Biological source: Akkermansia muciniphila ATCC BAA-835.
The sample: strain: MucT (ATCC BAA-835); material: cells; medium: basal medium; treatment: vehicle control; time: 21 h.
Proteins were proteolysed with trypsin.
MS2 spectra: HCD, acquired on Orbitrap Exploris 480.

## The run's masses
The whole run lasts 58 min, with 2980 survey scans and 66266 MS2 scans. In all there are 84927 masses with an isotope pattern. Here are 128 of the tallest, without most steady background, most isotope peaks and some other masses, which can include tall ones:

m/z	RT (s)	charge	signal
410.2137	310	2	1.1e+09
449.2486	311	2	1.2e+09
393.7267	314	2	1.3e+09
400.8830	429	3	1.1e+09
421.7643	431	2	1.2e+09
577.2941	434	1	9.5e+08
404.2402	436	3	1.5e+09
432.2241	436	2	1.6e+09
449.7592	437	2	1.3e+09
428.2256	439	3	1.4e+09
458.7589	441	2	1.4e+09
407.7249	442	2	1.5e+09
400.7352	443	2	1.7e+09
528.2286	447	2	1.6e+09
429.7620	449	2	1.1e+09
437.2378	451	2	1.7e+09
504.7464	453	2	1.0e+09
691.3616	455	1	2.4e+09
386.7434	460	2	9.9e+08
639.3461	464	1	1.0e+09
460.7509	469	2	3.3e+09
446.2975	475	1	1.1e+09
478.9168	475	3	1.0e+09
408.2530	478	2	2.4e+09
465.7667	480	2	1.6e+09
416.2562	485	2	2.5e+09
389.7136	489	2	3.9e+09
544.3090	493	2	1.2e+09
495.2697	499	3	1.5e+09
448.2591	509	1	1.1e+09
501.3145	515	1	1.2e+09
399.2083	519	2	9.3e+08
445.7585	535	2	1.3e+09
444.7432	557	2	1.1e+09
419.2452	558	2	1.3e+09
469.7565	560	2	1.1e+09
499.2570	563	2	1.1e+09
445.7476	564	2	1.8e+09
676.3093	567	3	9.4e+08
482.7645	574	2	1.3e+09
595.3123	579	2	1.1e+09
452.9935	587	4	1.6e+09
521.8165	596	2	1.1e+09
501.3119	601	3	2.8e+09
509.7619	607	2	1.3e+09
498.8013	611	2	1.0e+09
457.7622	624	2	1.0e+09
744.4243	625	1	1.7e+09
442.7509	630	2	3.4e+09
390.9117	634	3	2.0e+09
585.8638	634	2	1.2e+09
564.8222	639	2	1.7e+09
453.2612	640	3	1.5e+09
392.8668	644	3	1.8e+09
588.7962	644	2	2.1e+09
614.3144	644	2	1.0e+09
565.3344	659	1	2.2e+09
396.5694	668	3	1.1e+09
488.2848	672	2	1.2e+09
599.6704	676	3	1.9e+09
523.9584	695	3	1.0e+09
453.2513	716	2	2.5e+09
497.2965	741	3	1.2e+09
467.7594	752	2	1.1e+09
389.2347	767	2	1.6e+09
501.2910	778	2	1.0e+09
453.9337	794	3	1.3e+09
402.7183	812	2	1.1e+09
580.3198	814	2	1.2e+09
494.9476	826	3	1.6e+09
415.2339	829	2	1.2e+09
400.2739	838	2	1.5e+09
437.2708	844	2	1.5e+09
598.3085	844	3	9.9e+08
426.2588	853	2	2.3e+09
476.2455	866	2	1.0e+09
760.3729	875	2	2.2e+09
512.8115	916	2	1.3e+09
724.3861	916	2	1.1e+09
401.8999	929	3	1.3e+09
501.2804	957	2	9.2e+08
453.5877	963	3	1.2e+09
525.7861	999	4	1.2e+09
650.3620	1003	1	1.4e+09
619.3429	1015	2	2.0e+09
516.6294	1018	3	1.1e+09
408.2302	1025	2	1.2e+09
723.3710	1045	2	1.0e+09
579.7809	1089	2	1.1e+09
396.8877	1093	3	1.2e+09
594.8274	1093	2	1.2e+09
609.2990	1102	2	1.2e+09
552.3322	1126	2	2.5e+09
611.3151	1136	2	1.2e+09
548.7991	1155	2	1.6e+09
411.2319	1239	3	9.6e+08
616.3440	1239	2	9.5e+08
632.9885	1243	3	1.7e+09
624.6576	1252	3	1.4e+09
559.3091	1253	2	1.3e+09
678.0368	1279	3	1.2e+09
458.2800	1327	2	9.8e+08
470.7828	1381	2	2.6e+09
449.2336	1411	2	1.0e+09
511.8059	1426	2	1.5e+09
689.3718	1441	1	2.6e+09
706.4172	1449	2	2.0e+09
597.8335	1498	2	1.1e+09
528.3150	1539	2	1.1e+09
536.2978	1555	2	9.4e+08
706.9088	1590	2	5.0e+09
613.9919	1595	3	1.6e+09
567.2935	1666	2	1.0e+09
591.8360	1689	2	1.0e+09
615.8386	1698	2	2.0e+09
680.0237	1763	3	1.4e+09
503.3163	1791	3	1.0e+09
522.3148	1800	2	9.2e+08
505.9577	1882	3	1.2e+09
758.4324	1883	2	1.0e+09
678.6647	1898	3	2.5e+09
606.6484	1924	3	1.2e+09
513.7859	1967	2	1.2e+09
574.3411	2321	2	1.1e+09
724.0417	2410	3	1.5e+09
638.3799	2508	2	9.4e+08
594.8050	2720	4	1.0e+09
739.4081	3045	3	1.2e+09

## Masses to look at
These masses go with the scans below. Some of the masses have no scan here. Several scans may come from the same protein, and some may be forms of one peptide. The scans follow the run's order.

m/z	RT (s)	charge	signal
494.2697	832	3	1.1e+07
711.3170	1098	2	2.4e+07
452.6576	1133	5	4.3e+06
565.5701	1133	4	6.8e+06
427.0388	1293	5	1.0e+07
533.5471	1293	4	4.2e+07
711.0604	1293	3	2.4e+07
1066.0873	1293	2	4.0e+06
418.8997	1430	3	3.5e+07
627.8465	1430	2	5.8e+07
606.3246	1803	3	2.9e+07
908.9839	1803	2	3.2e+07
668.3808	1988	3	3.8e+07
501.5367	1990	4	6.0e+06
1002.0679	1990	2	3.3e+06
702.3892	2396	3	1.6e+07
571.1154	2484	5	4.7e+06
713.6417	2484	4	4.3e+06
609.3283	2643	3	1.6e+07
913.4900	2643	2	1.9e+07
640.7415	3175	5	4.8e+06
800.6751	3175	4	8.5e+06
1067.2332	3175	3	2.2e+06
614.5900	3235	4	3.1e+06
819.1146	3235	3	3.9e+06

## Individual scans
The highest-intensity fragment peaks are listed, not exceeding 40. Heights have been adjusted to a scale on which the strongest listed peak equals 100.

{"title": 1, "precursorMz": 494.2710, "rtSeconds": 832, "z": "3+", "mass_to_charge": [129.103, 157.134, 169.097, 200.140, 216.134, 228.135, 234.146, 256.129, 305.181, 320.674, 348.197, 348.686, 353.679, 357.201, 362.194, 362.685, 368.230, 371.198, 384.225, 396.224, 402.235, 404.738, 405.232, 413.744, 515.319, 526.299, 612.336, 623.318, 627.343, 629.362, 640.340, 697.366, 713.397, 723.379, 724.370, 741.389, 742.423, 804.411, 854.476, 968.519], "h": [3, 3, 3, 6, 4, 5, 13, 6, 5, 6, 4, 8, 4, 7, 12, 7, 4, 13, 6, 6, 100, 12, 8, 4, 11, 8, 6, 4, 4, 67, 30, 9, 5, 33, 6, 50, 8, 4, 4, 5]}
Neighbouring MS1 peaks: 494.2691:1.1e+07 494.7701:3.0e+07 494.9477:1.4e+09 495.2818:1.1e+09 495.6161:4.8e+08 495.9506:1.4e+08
Putative peptide: LNGVIMTGSFRTGK [very likely, 90%]
Assignments: y1-H2O 129.103, a2 200.140, b2 228.135, y3 305.181, y6^2 348.197, b4 384.225, y12^2 627.343

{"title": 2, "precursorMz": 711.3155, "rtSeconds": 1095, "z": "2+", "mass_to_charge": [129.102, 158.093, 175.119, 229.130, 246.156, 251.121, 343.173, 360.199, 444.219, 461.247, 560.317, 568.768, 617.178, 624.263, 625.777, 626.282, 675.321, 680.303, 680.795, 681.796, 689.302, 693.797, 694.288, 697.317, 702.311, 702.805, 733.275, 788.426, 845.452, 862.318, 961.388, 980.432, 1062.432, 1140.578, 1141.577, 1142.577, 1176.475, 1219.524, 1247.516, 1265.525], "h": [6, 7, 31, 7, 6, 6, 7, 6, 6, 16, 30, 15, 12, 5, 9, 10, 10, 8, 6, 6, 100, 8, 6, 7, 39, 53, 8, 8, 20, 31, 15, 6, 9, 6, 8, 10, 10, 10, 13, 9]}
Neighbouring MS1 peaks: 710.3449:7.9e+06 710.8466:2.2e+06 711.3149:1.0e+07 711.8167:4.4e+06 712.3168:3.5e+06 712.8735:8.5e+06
Putative peptide: MLHYGCMPENAR [likely, 80%]
Assignments: y1-NH3 158.093, y1 175.119, y2-NH3 229.130, y2 246.156, y3-NH3 343.173, y3 360.199, b11^2 624.263, precursor-H2O^2 702.311, precursor-NH3^2 702.805, b9 1062.432, b10 1176.475, a11 1219.524, b11 1247.516

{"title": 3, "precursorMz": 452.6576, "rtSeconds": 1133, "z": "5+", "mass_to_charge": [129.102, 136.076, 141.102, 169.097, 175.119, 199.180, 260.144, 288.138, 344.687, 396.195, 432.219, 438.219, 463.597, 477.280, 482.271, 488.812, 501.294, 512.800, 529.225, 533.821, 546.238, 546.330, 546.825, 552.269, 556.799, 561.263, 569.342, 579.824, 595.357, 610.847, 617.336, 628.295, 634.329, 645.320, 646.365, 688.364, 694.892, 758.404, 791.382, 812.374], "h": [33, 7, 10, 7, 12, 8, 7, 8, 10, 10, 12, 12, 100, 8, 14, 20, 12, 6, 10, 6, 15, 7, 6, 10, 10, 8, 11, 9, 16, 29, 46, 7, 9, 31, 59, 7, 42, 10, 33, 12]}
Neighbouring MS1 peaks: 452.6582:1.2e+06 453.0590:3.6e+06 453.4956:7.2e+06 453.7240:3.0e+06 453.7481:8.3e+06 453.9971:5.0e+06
Putative peptide: KESSNVILPAEDGKLRPHLR [very likely, 90%]
Assignments: internal PA-CO 141.102, internal PA 169.097, y1 175.119, y12^3 463.597, y8^2 488.812, y13^3 501.294, b5-NH3 529.225, y9^2 546.330, y10^2 610.847, b6-NH3 628.295, b6 645.320, y11^2 646.365, y12^2 694.892, b7 758.404

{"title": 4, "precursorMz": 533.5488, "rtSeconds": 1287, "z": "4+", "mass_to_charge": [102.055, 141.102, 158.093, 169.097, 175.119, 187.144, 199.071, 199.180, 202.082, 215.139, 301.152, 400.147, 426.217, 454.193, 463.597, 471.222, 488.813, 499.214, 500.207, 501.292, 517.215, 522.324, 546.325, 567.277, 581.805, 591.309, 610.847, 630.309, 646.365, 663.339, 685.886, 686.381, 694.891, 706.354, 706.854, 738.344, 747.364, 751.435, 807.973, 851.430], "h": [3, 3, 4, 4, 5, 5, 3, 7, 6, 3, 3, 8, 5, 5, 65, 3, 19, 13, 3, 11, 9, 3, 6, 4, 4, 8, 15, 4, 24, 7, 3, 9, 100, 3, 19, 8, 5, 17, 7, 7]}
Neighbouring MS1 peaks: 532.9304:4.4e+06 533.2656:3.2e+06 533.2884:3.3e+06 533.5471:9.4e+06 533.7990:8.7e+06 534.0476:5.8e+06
Compared with scan 3, this peptide measures about 128.09 Da lighter. Shared peaks include scan 3's y1, y8^2, y9^2, y10^2, y11^2, y12^2, y12^3 and y13^3. Moved by the same mass: scan 3's b7 to 630.309 (b6 here).
Putative peptide: ESSNVILPAEDGKLRPHLR [near certain, 99%]
Assignments: a1 102.055, internal PA-CO 141.102, y1-NH3 158.093, internal PA 169.097, y1 175.119, b2-H2O 199.071, internal SN 202.082, internal SNV 301.152, b4-H2O 400.147, y12^3 463.597, y8^2 488.813, b5-H2O 499.214, y13^3 501.292, y9^2 546.325, y10^2 610.847, b6 630.309, y11^2 646.365, y12-H2O^2 685.886, y12-NH3^2 686.381, y12^2 694.891, y13^2 751.435, y14^2 807.973

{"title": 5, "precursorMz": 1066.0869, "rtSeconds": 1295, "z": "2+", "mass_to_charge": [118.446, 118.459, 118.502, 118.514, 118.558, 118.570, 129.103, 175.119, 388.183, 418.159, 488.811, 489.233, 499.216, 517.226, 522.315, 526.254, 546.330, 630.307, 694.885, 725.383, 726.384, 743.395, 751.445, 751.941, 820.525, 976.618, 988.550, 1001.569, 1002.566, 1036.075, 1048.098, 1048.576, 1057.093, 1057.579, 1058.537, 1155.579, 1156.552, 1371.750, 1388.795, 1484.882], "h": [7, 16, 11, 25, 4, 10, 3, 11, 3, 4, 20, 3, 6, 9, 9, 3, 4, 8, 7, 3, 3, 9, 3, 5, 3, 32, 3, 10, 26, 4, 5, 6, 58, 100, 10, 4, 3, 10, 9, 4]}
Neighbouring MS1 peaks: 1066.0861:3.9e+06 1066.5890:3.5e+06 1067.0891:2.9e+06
Same neutral mass as scan 4, in a different charge state and at about the same time. Shared peaks include scan 4's b6, y1, y9^2, y12^2 and y13^2.
Putative peptide: ESSNVILPAEDGKLRPHLR [near certain, 99%]
Assignments: y1 175.119, internal SSNV 388.183, b4 418.159, a5 489.233, b5-H2O 499.216, b5 517.226, y4 522.315, y9^2 546.330, b6 630.307, y12^2 694.885, b7-H2O 725.383, b7 743.395, y13^2 751.445, y13^2 13C 751.941, y8 976.618, y18^2 1001.569, precursor-H2O^2 1057.093, precursor-NH3^2 1057.579, y12-NH3 1371.750, y12 1388.795

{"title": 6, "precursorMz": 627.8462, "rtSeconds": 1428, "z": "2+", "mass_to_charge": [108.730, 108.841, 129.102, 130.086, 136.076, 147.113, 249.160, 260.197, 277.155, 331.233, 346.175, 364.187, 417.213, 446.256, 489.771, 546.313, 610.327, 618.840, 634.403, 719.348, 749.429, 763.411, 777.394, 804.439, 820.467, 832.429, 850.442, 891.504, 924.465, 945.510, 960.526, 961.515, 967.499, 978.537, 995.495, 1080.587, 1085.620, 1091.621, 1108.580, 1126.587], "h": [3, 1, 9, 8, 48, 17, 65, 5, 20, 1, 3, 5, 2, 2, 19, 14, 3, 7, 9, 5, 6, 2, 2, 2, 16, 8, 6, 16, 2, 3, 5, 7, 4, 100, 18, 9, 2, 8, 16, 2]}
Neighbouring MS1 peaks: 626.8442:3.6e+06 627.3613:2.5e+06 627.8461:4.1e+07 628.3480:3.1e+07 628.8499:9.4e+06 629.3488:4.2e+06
Putative peptide: YLSAADRFAIK [near certain, 99%]
Assignments: y1-H2O 129.102, y1-NH3 130.086, imm. Y 136.076, y1 147.113, a2 249.160, y2 260.197, b2 277.155, y3 331.233, b3-H2O 346.175, b3 364.187, b4-H2O 417.213, y8^2 446.256, y9^2 489.771, y10^2 546.313, precursor-H2O^2 618.840, y5 634.403, y6 749.429, b7 777.394, y7 820.467, y8 891.504, b8 924.465, y9-H2O 960.526, y9-NH3 961.515, a9 967.499, y9 978.537, b9 995.495, a10 1080.587, y10 1091.621, b10 1108.580

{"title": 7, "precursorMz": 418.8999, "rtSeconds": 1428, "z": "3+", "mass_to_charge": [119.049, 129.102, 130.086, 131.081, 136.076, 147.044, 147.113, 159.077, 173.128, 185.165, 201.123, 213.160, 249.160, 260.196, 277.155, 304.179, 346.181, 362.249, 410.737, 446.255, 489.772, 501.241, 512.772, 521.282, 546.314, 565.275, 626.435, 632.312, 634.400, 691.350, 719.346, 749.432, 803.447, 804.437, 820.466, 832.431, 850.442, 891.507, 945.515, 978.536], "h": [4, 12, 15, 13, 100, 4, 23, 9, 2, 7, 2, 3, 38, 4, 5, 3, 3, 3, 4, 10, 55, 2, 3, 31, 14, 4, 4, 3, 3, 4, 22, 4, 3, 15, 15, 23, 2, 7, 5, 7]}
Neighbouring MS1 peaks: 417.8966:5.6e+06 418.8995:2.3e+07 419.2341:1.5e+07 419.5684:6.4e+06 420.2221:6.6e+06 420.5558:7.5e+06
The same neutral mass as scan 6, in a different charge state and at about the same time. Shared peaks include that scan's y5, y6, y7, y8, y8^2, y9, y9^2 and y10^2.
Putative peptide: YLSAADRFAIK [near certain, 99%]
Assignments: y1-H2O 129.102, y1-NH3 130.086, internal SA-CO 131.081, imm. Y 136.076, y1 147.113, internal SA 159.077, internal LS-CO 173.128, internal LS 201.123, a2 249.160, y2 260.196, b2 277.155, internal RF 304.179, y7^2 410.737, y8^2 446.255, y9^2 489.772, y10^2 546.314, y5 634.400, y6 749.432, y7-NH3 803.447, y7 820.466, y8 891.507, y9 978.536

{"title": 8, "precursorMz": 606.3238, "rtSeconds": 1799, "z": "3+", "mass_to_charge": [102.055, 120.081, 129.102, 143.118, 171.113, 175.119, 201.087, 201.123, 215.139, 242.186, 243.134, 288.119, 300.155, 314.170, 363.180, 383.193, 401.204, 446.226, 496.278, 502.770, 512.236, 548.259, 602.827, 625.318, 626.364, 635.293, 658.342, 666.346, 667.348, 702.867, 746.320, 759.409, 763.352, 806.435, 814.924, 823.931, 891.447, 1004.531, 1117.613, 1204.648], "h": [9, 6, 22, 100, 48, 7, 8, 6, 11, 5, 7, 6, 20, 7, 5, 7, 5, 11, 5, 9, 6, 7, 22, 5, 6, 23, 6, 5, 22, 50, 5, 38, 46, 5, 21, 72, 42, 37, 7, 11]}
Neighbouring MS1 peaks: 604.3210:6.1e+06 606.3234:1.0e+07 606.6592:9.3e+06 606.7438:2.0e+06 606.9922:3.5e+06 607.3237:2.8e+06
Putative peptide: AVELAESILKQSNAGMR [near certain, 99%]
Assignments: imm. E 102.055, a2 143.118, b2 171.113, y1 175.119, internal AE 201.087, internal SI 201.123, internal EL-CO 215.139, internal LK 242.186, internal EL 243.134, internal AES 288.119, b3 300.155, internal ELA 314.170, y3 363.180, internal LAES 401.204, y8^2 446.226, y9^2 502.770, y5 548.259, y11^2 602.827, y6 635.293, y12-H2O^2 658.342, y12^2 667.348, y13^2 702.867, y7-NH3 746.320, y14^2 759.409, y7 763.352, y15-H2O^2 814.924, y15^2 823.931, y8 891.447, y9 1004.531, y10 1117.613, y11 1204.648

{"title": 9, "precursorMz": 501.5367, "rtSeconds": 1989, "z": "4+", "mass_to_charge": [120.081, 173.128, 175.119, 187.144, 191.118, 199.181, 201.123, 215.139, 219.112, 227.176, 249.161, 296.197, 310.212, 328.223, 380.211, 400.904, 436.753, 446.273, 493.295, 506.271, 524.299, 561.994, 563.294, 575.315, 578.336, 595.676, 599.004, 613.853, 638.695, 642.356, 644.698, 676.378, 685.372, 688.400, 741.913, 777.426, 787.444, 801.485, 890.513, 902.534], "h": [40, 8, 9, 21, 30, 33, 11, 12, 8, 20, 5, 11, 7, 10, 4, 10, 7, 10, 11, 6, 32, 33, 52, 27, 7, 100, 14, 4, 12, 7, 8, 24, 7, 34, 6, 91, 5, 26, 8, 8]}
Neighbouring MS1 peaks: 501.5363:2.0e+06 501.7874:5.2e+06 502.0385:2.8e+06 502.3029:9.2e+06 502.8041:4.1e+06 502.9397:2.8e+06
Putative peptide: AFTLALADRVFRPSSPVR [very likely, 90%]
Assignments: imm. F 120.081, y1 175.119, internal TL-CO 187.144, a2 191.118, internal TL 215.139, b2 219.112, y10^3 400.904, y14^3 524.299, y15^3 561.994, y16^3 595.676, y6 642.356, y17^3 644.698, y12-NH3^2 685.372, b7 688.400, y13-NH3^2 741.913, y14-NH3^2 777.426
Likely also present: LLTLGSFPR (2+), giving b2 227.176, b3 328.223, y4 506.271, y5 563.294, y6 676.378, y8 890.513

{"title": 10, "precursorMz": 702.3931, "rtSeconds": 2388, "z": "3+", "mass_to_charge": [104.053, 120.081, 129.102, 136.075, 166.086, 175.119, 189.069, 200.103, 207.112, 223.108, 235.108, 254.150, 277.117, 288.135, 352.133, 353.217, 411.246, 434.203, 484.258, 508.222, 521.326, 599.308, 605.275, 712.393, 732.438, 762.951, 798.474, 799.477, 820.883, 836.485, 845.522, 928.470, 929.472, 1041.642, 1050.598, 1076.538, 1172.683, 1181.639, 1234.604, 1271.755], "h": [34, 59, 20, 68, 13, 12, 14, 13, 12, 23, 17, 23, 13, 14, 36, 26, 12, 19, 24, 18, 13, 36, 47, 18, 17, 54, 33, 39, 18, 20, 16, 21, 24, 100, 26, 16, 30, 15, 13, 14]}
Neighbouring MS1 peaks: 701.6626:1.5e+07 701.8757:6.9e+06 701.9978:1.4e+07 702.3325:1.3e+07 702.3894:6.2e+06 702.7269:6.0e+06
Putative peptide: FSAQFPGVVMPVITSQLRK [very likely, 90%]
Assignments: imm. M 104.053, imm. F 120.081, y1-H2O 129.102, internal AQ 200.103, a2 207.112, b2 235.108, internal PGV 254.150, b3-H2O 288.135, internal PGVV 353.217, b4 434.203, internal PGVVM 484.258, y9^2 521.326, y6 732.438, y14^2 762.951, y15^2 836.485, y7 845.522, y9 1041.642, y10 1172.683, y11 1271.755
Likely also present: MGYLFEEGTFSEIGMHVR (3+), giving y1 175.119, b2 189.069, b3 352.133, y3 411.246, y5 599.308, y6 712.393, y8 928.470

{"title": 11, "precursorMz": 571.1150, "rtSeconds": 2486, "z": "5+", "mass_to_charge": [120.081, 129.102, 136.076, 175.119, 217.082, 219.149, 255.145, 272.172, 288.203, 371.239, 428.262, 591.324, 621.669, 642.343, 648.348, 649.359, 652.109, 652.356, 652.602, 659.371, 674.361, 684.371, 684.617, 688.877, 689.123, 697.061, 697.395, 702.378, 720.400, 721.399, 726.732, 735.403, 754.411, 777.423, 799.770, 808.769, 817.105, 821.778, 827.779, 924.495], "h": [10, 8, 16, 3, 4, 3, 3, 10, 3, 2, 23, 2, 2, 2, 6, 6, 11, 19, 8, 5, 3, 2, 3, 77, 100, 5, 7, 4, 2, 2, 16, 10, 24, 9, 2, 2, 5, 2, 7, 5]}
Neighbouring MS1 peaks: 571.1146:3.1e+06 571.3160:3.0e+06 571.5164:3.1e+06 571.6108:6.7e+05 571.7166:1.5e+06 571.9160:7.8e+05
Putative peptide: VFRPSSPVRGAELFRYLLDGYGVPR [near certain, 99%]
Assignments: imm. F 120.081, imm. Y 136.076, y1 175.119, a2 219.149, y2-NH3 255.145, y2 272.172, y3 371.239, y4 428.262, y5 591.324, b16^3 621.669, b12^2 642.343, y6 648.348, b17^3 659.371, b6 674.361, b18^3 697.061, b18^3 13C 697.395, y19^3 726.732, b19^3 735.403, b20^3 754.411, b21^3 808.769, y22^3 817.105, b22^3 827.779

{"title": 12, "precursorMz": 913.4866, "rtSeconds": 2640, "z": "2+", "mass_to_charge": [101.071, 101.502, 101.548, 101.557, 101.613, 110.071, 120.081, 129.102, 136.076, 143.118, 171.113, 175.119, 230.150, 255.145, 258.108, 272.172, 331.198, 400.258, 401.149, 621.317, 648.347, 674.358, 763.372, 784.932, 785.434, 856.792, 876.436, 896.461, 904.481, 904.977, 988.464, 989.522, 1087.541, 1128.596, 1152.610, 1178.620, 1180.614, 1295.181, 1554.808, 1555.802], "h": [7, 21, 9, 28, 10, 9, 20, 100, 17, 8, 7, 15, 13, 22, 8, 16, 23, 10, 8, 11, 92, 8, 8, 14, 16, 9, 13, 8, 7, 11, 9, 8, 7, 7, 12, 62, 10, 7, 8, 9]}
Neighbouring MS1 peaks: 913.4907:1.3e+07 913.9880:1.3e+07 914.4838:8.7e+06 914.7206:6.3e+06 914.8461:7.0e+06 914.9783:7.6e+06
Relative to scan 11, this peptide measures about 1025.58 Da lighter. Shared peaks include that scan's y1, y2 and y6.
Putative peptide: GAELFRYLLDGYGVPR [very likely, 90%]
Assignments: a2 101.071, imm. F 120.081, imm. Y 136.076, y1 175.119, y2-NH3 255.145, b3 258.108, y2 272.172, y6 648.347, b6 674.358, y7 763.372, y13^2 784.932, y13^2 13C 785.434, precursor-H2O^2 904.481, precursor-NH3^2 904.977, y10 1152.610, b10 1178.620, b14 1554.808, b14 13C 1555.802

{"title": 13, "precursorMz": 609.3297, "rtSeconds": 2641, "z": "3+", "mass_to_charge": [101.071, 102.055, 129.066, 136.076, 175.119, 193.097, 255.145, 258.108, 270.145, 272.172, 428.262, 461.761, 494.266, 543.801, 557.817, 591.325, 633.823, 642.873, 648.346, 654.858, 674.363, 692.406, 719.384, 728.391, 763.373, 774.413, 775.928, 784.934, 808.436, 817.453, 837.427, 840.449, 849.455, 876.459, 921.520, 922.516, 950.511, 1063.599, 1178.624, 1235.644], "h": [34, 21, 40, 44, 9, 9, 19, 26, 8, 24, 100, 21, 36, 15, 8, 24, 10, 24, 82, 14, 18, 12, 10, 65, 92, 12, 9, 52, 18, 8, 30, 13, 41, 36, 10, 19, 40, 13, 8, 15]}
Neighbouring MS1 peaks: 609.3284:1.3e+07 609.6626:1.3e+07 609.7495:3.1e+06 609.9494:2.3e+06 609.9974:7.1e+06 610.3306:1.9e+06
Same neutral mass as scan 12, at another charge and at about the same time. Recurring here: that scan's b3, b6, b10, y1, y2, y6, y7 and y13^2.
Putative peptide: GAELFRYLLDGYGVPR [very likely, 90%]
Assignments: a2 101.071, imm. E 102.055, b2 129.066, imm. Y 136.076, y1 175.119, y2-NH3 255.145, b3 258.108, y2 272.172, y4 428.262, y5 591.325, y6 648.346, y11^2 654.858, b6 674.363, y12-H2O^2 719.384, y12^2 728.391, y7 763.373, y13-H2O^2 775.928, y13^2 784.934, b7 837.427, y14-H2O^2 840.449, y14^2 849.455, y8 876.459, a8 922.516, b8 950.511, b9 1063.599, b10 1178.624, b11 1235.644

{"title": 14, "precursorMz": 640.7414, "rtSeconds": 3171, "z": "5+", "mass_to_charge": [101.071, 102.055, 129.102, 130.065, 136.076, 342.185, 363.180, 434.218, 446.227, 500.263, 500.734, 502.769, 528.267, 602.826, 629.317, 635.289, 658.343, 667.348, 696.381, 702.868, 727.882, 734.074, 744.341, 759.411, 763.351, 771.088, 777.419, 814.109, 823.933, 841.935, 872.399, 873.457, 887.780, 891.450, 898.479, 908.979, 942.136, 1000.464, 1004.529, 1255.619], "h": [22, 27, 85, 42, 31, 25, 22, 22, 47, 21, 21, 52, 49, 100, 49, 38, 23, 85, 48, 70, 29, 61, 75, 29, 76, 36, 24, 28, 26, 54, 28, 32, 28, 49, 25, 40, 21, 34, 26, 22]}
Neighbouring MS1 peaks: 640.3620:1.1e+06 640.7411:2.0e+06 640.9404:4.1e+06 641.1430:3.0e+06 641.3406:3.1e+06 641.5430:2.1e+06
Relative to scan 8, the neutral mass is about 1382.72 Da heavier. Recurring here: scan 8's y8^2, y9, y9^2, y11^2, y12^2, y13^2, y14^2 and y15^2.
Putative peptide: RGQWTDQQLAAKAVELAESILKQSNAGMR [near certain, 99%]
Assignments: imm. Q 101.071, imm. E 102.055, b3 342.185, y3 363.180, y4 434.218, y8^2 446.227, b8^2 500.734, y9^2 502.769, b4 528.267, y11^2 602.826, b5 629.317, y6 635.289, y12-H2O^2 658.343, y12^2 667.348, y20^3 696.381, y13^2 702.868, b13^2 727.882, y21^3 734.074, b6 744.341, y14^2 759.411, y7 763.351, b14^2 777.419, y15^2 823.933, b15^2 841.935, b7 872.399, y16^2 873.457, y8 891.450, b16^2 898.479, y17^2 908.979, b8 1000.464, y9 1004.529, b11 1255.619

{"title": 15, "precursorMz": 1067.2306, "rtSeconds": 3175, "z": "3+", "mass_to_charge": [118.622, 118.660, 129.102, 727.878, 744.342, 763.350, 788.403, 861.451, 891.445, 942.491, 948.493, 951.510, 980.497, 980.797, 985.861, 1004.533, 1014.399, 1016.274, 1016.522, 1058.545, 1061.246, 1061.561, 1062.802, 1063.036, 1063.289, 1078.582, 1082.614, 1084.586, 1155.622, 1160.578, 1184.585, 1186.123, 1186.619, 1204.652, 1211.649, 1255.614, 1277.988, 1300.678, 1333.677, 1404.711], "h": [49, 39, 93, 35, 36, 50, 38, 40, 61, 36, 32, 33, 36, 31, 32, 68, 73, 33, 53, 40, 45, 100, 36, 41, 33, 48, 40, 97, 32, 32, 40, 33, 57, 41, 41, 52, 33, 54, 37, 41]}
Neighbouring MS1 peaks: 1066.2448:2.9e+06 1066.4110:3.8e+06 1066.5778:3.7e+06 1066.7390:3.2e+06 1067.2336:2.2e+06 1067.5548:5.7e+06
The same neutral mass as scan 14, in a different charge state and at about the same time. The peaks in common include that scan's b6, b11, b13^2, y7, y8 and y9.
Putative peptide: RGQWTDQQLAAKAVELAESILKQSNAGMR [very likely, 90%]
Assignments: b13^2 727.878, b6 744.342, y7 763.350, y8 891.445, y9 1004.533, precursor-NH3^3 1061.561, y22-H2O^2 1155.622, b10 1184.585, y11-H2O 1186.619, y11 1204.652, b11 1255.614, y12 1333.677, y13 1404.711

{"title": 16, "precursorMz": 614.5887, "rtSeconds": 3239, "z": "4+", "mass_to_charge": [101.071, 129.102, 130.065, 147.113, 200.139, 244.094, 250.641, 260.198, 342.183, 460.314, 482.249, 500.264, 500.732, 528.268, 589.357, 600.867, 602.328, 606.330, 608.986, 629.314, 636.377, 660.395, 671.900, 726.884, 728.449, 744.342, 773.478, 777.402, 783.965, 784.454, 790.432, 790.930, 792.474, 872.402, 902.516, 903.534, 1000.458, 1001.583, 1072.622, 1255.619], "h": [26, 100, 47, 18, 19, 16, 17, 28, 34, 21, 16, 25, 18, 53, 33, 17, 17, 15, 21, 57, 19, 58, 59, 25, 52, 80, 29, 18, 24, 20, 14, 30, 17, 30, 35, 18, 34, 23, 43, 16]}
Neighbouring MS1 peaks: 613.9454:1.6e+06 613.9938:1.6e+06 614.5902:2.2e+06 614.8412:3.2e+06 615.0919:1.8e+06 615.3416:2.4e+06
Against scan 15, this peptide measures about 744.34 Da lighter. Recurring here: scan 15's b6 and b11. Moved by the same mass: scan 15's y11 to 460.314 (y4 here).
Putative peptide: RGQWTDQQLAAKAVELAESILK [near certain, 99%]
Assignments: imm. Q 101.071, y1-H2O 129.102, y1 147.113, internal AK 200.139, internal DQ 244.094, y2 260.198, b3 342.183, y4 460.314, b8^2 500.732, b4 528.268, y5 589.357, y11^2 600.867, b5 629.314, y12^2 636.377, y6 660.395, y13^2 671.900, y14^2 728.449, b6 744.342, y7 773.478, b14^2 777.402, y15-NH3^2 783.965, y15^2 792.474, b7 872.402, y8 902.516, b8 1000.458, y9 1001.583, y10 1072.622, b11 1255.619

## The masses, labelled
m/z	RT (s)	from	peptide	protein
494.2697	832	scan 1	LNGVIMTGSFRTGK	a variant or close relative of L-glutamate gamma-semialdehyde dehydrogenase (B2UPA5)
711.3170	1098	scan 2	MLHYGCMPENAR (uncertain)	a variant or close relative of L-glutamate gamma-semialdehyde dehydrogenase (B2UPA5), if the peptide is right
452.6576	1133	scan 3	KESSNVILPAEDGKLRPHLR	L-glutamate gamma-semialdehyde dehydrogenase (B2UPA5)
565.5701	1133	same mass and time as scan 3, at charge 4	KESSNVILPAEDGKLRPHLR	L-glutamate gamma-semialdehyde dehydrogenase (B2UPA5)
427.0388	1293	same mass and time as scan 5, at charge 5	ESSNVILPAEDGKLRPHLR	L-glutamate gamma-semialdehyde dehydrogenase (B2UPA5)
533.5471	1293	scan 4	ESSNVILPAEDGKLRPHLR	L-glutamate gamma-semialdehyde dehydrogenase (B2UPA5)
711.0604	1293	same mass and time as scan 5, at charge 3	ESSNVILPAEDGKLRPHLR	L-glutamate gamma-semialdehyde dehydrogenase (B2UPA5)
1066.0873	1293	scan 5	ESSNVILPAEDGKLRPHLR	L-glutamate gamma-semialdehyde dehydrogenase (B2UPA5)
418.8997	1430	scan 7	YLSAADRFAIK	L-glutamate gamma-semialdehyde dehydrogenase (B2UPA5)
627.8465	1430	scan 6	YLSAADRFAIK	L-glutamate gamma-semialdehyde dehydrogenase (B2UPA5)
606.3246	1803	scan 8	AVELAESILKQSNAGMR	L-glutamate gamma-semialdehyde dehydrogenase (B2UPA5)
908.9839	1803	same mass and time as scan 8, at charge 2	AVELAESILKQSNAGMR	L-glutamate gamma-semialdehyde dehydrogenase (B2UPA5)
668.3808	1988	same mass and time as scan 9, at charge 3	AFTLALADRVFRPSSPVR	L-glutamate gamma-semialdehyde dehydrogenase (B2UPA5)
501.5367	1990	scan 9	AFTLALADRVFRPSSPVR	L-glutamate gamma-semialdehyde dehydrogenase (B2UPA5)
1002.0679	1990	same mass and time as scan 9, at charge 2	AFTLALADRVFRPSSPVR	L-glutamate gamma-semialdehyde dehydrogenase (B2UPA5)
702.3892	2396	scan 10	FSAQFPGVVMPVITSQLRK	L-glutamate gamma-semialdehyde dehydrogenase (B2UPA5)
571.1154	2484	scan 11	VFRPSSPVRGAELFRYLLDGYGVPR	L-glutamate gamma-semialdehyde dehydrogenase (B2UPA5)
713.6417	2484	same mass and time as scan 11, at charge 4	VFRPSSPVRGAELFRYLLDGYGVPR	L-glutamate gamma-semialdehyde dehydrogenase (B2UPA5)
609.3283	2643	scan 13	GAELFRYLLDGYGVPR	L-glutamate gamma-semialdehyde dehydrogenase (B2UPA5)
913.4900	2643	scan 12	GAELFRYLLDGYGVPR	L-glutamate gamma-semialdehyde dehydrogenase (B2UPA5)
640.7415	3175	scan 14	RGQWTDQQLAAKAVELAESILKQSNAGMR	L-glutamate gamma-semialdehyde dehydrogenase (B2UPA5)
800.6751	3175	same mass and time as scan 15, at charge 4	RGQWTDQQLAAKAVELAESILKQSNAGMR	L-glutamate gamma-semialdehyde dehydrogenase (B2UPA5)
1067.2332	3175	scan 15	RGQWTDQQLAAKAVELAESILKQSNAGMR	L-glutamate gamma-semialdehyde dehydrogenase (B2UPA5)
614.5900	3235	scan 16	RGQWTDQQLAAKAVELAESILK	L-glutamate gamma-semialdehyde dehydrogenase (B2UPA5)
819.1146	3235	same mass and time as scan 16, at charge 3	RGQWTDQQLAAKAVELAESILK	L-glutamate gamma-semialdehyde dehydrogenase (B2UPA5)

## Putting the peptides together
- Scans 1, 3, 4, 5, 6, 7, 8, 9, 10, 11, 12, 13, 14, 15 and 16: 11 peptides of L-glutamate gamma-semialdehyde dehydrogenase (Amuc_2066, B2UPA5) or of its close relatives. Scan 2 may belong here too.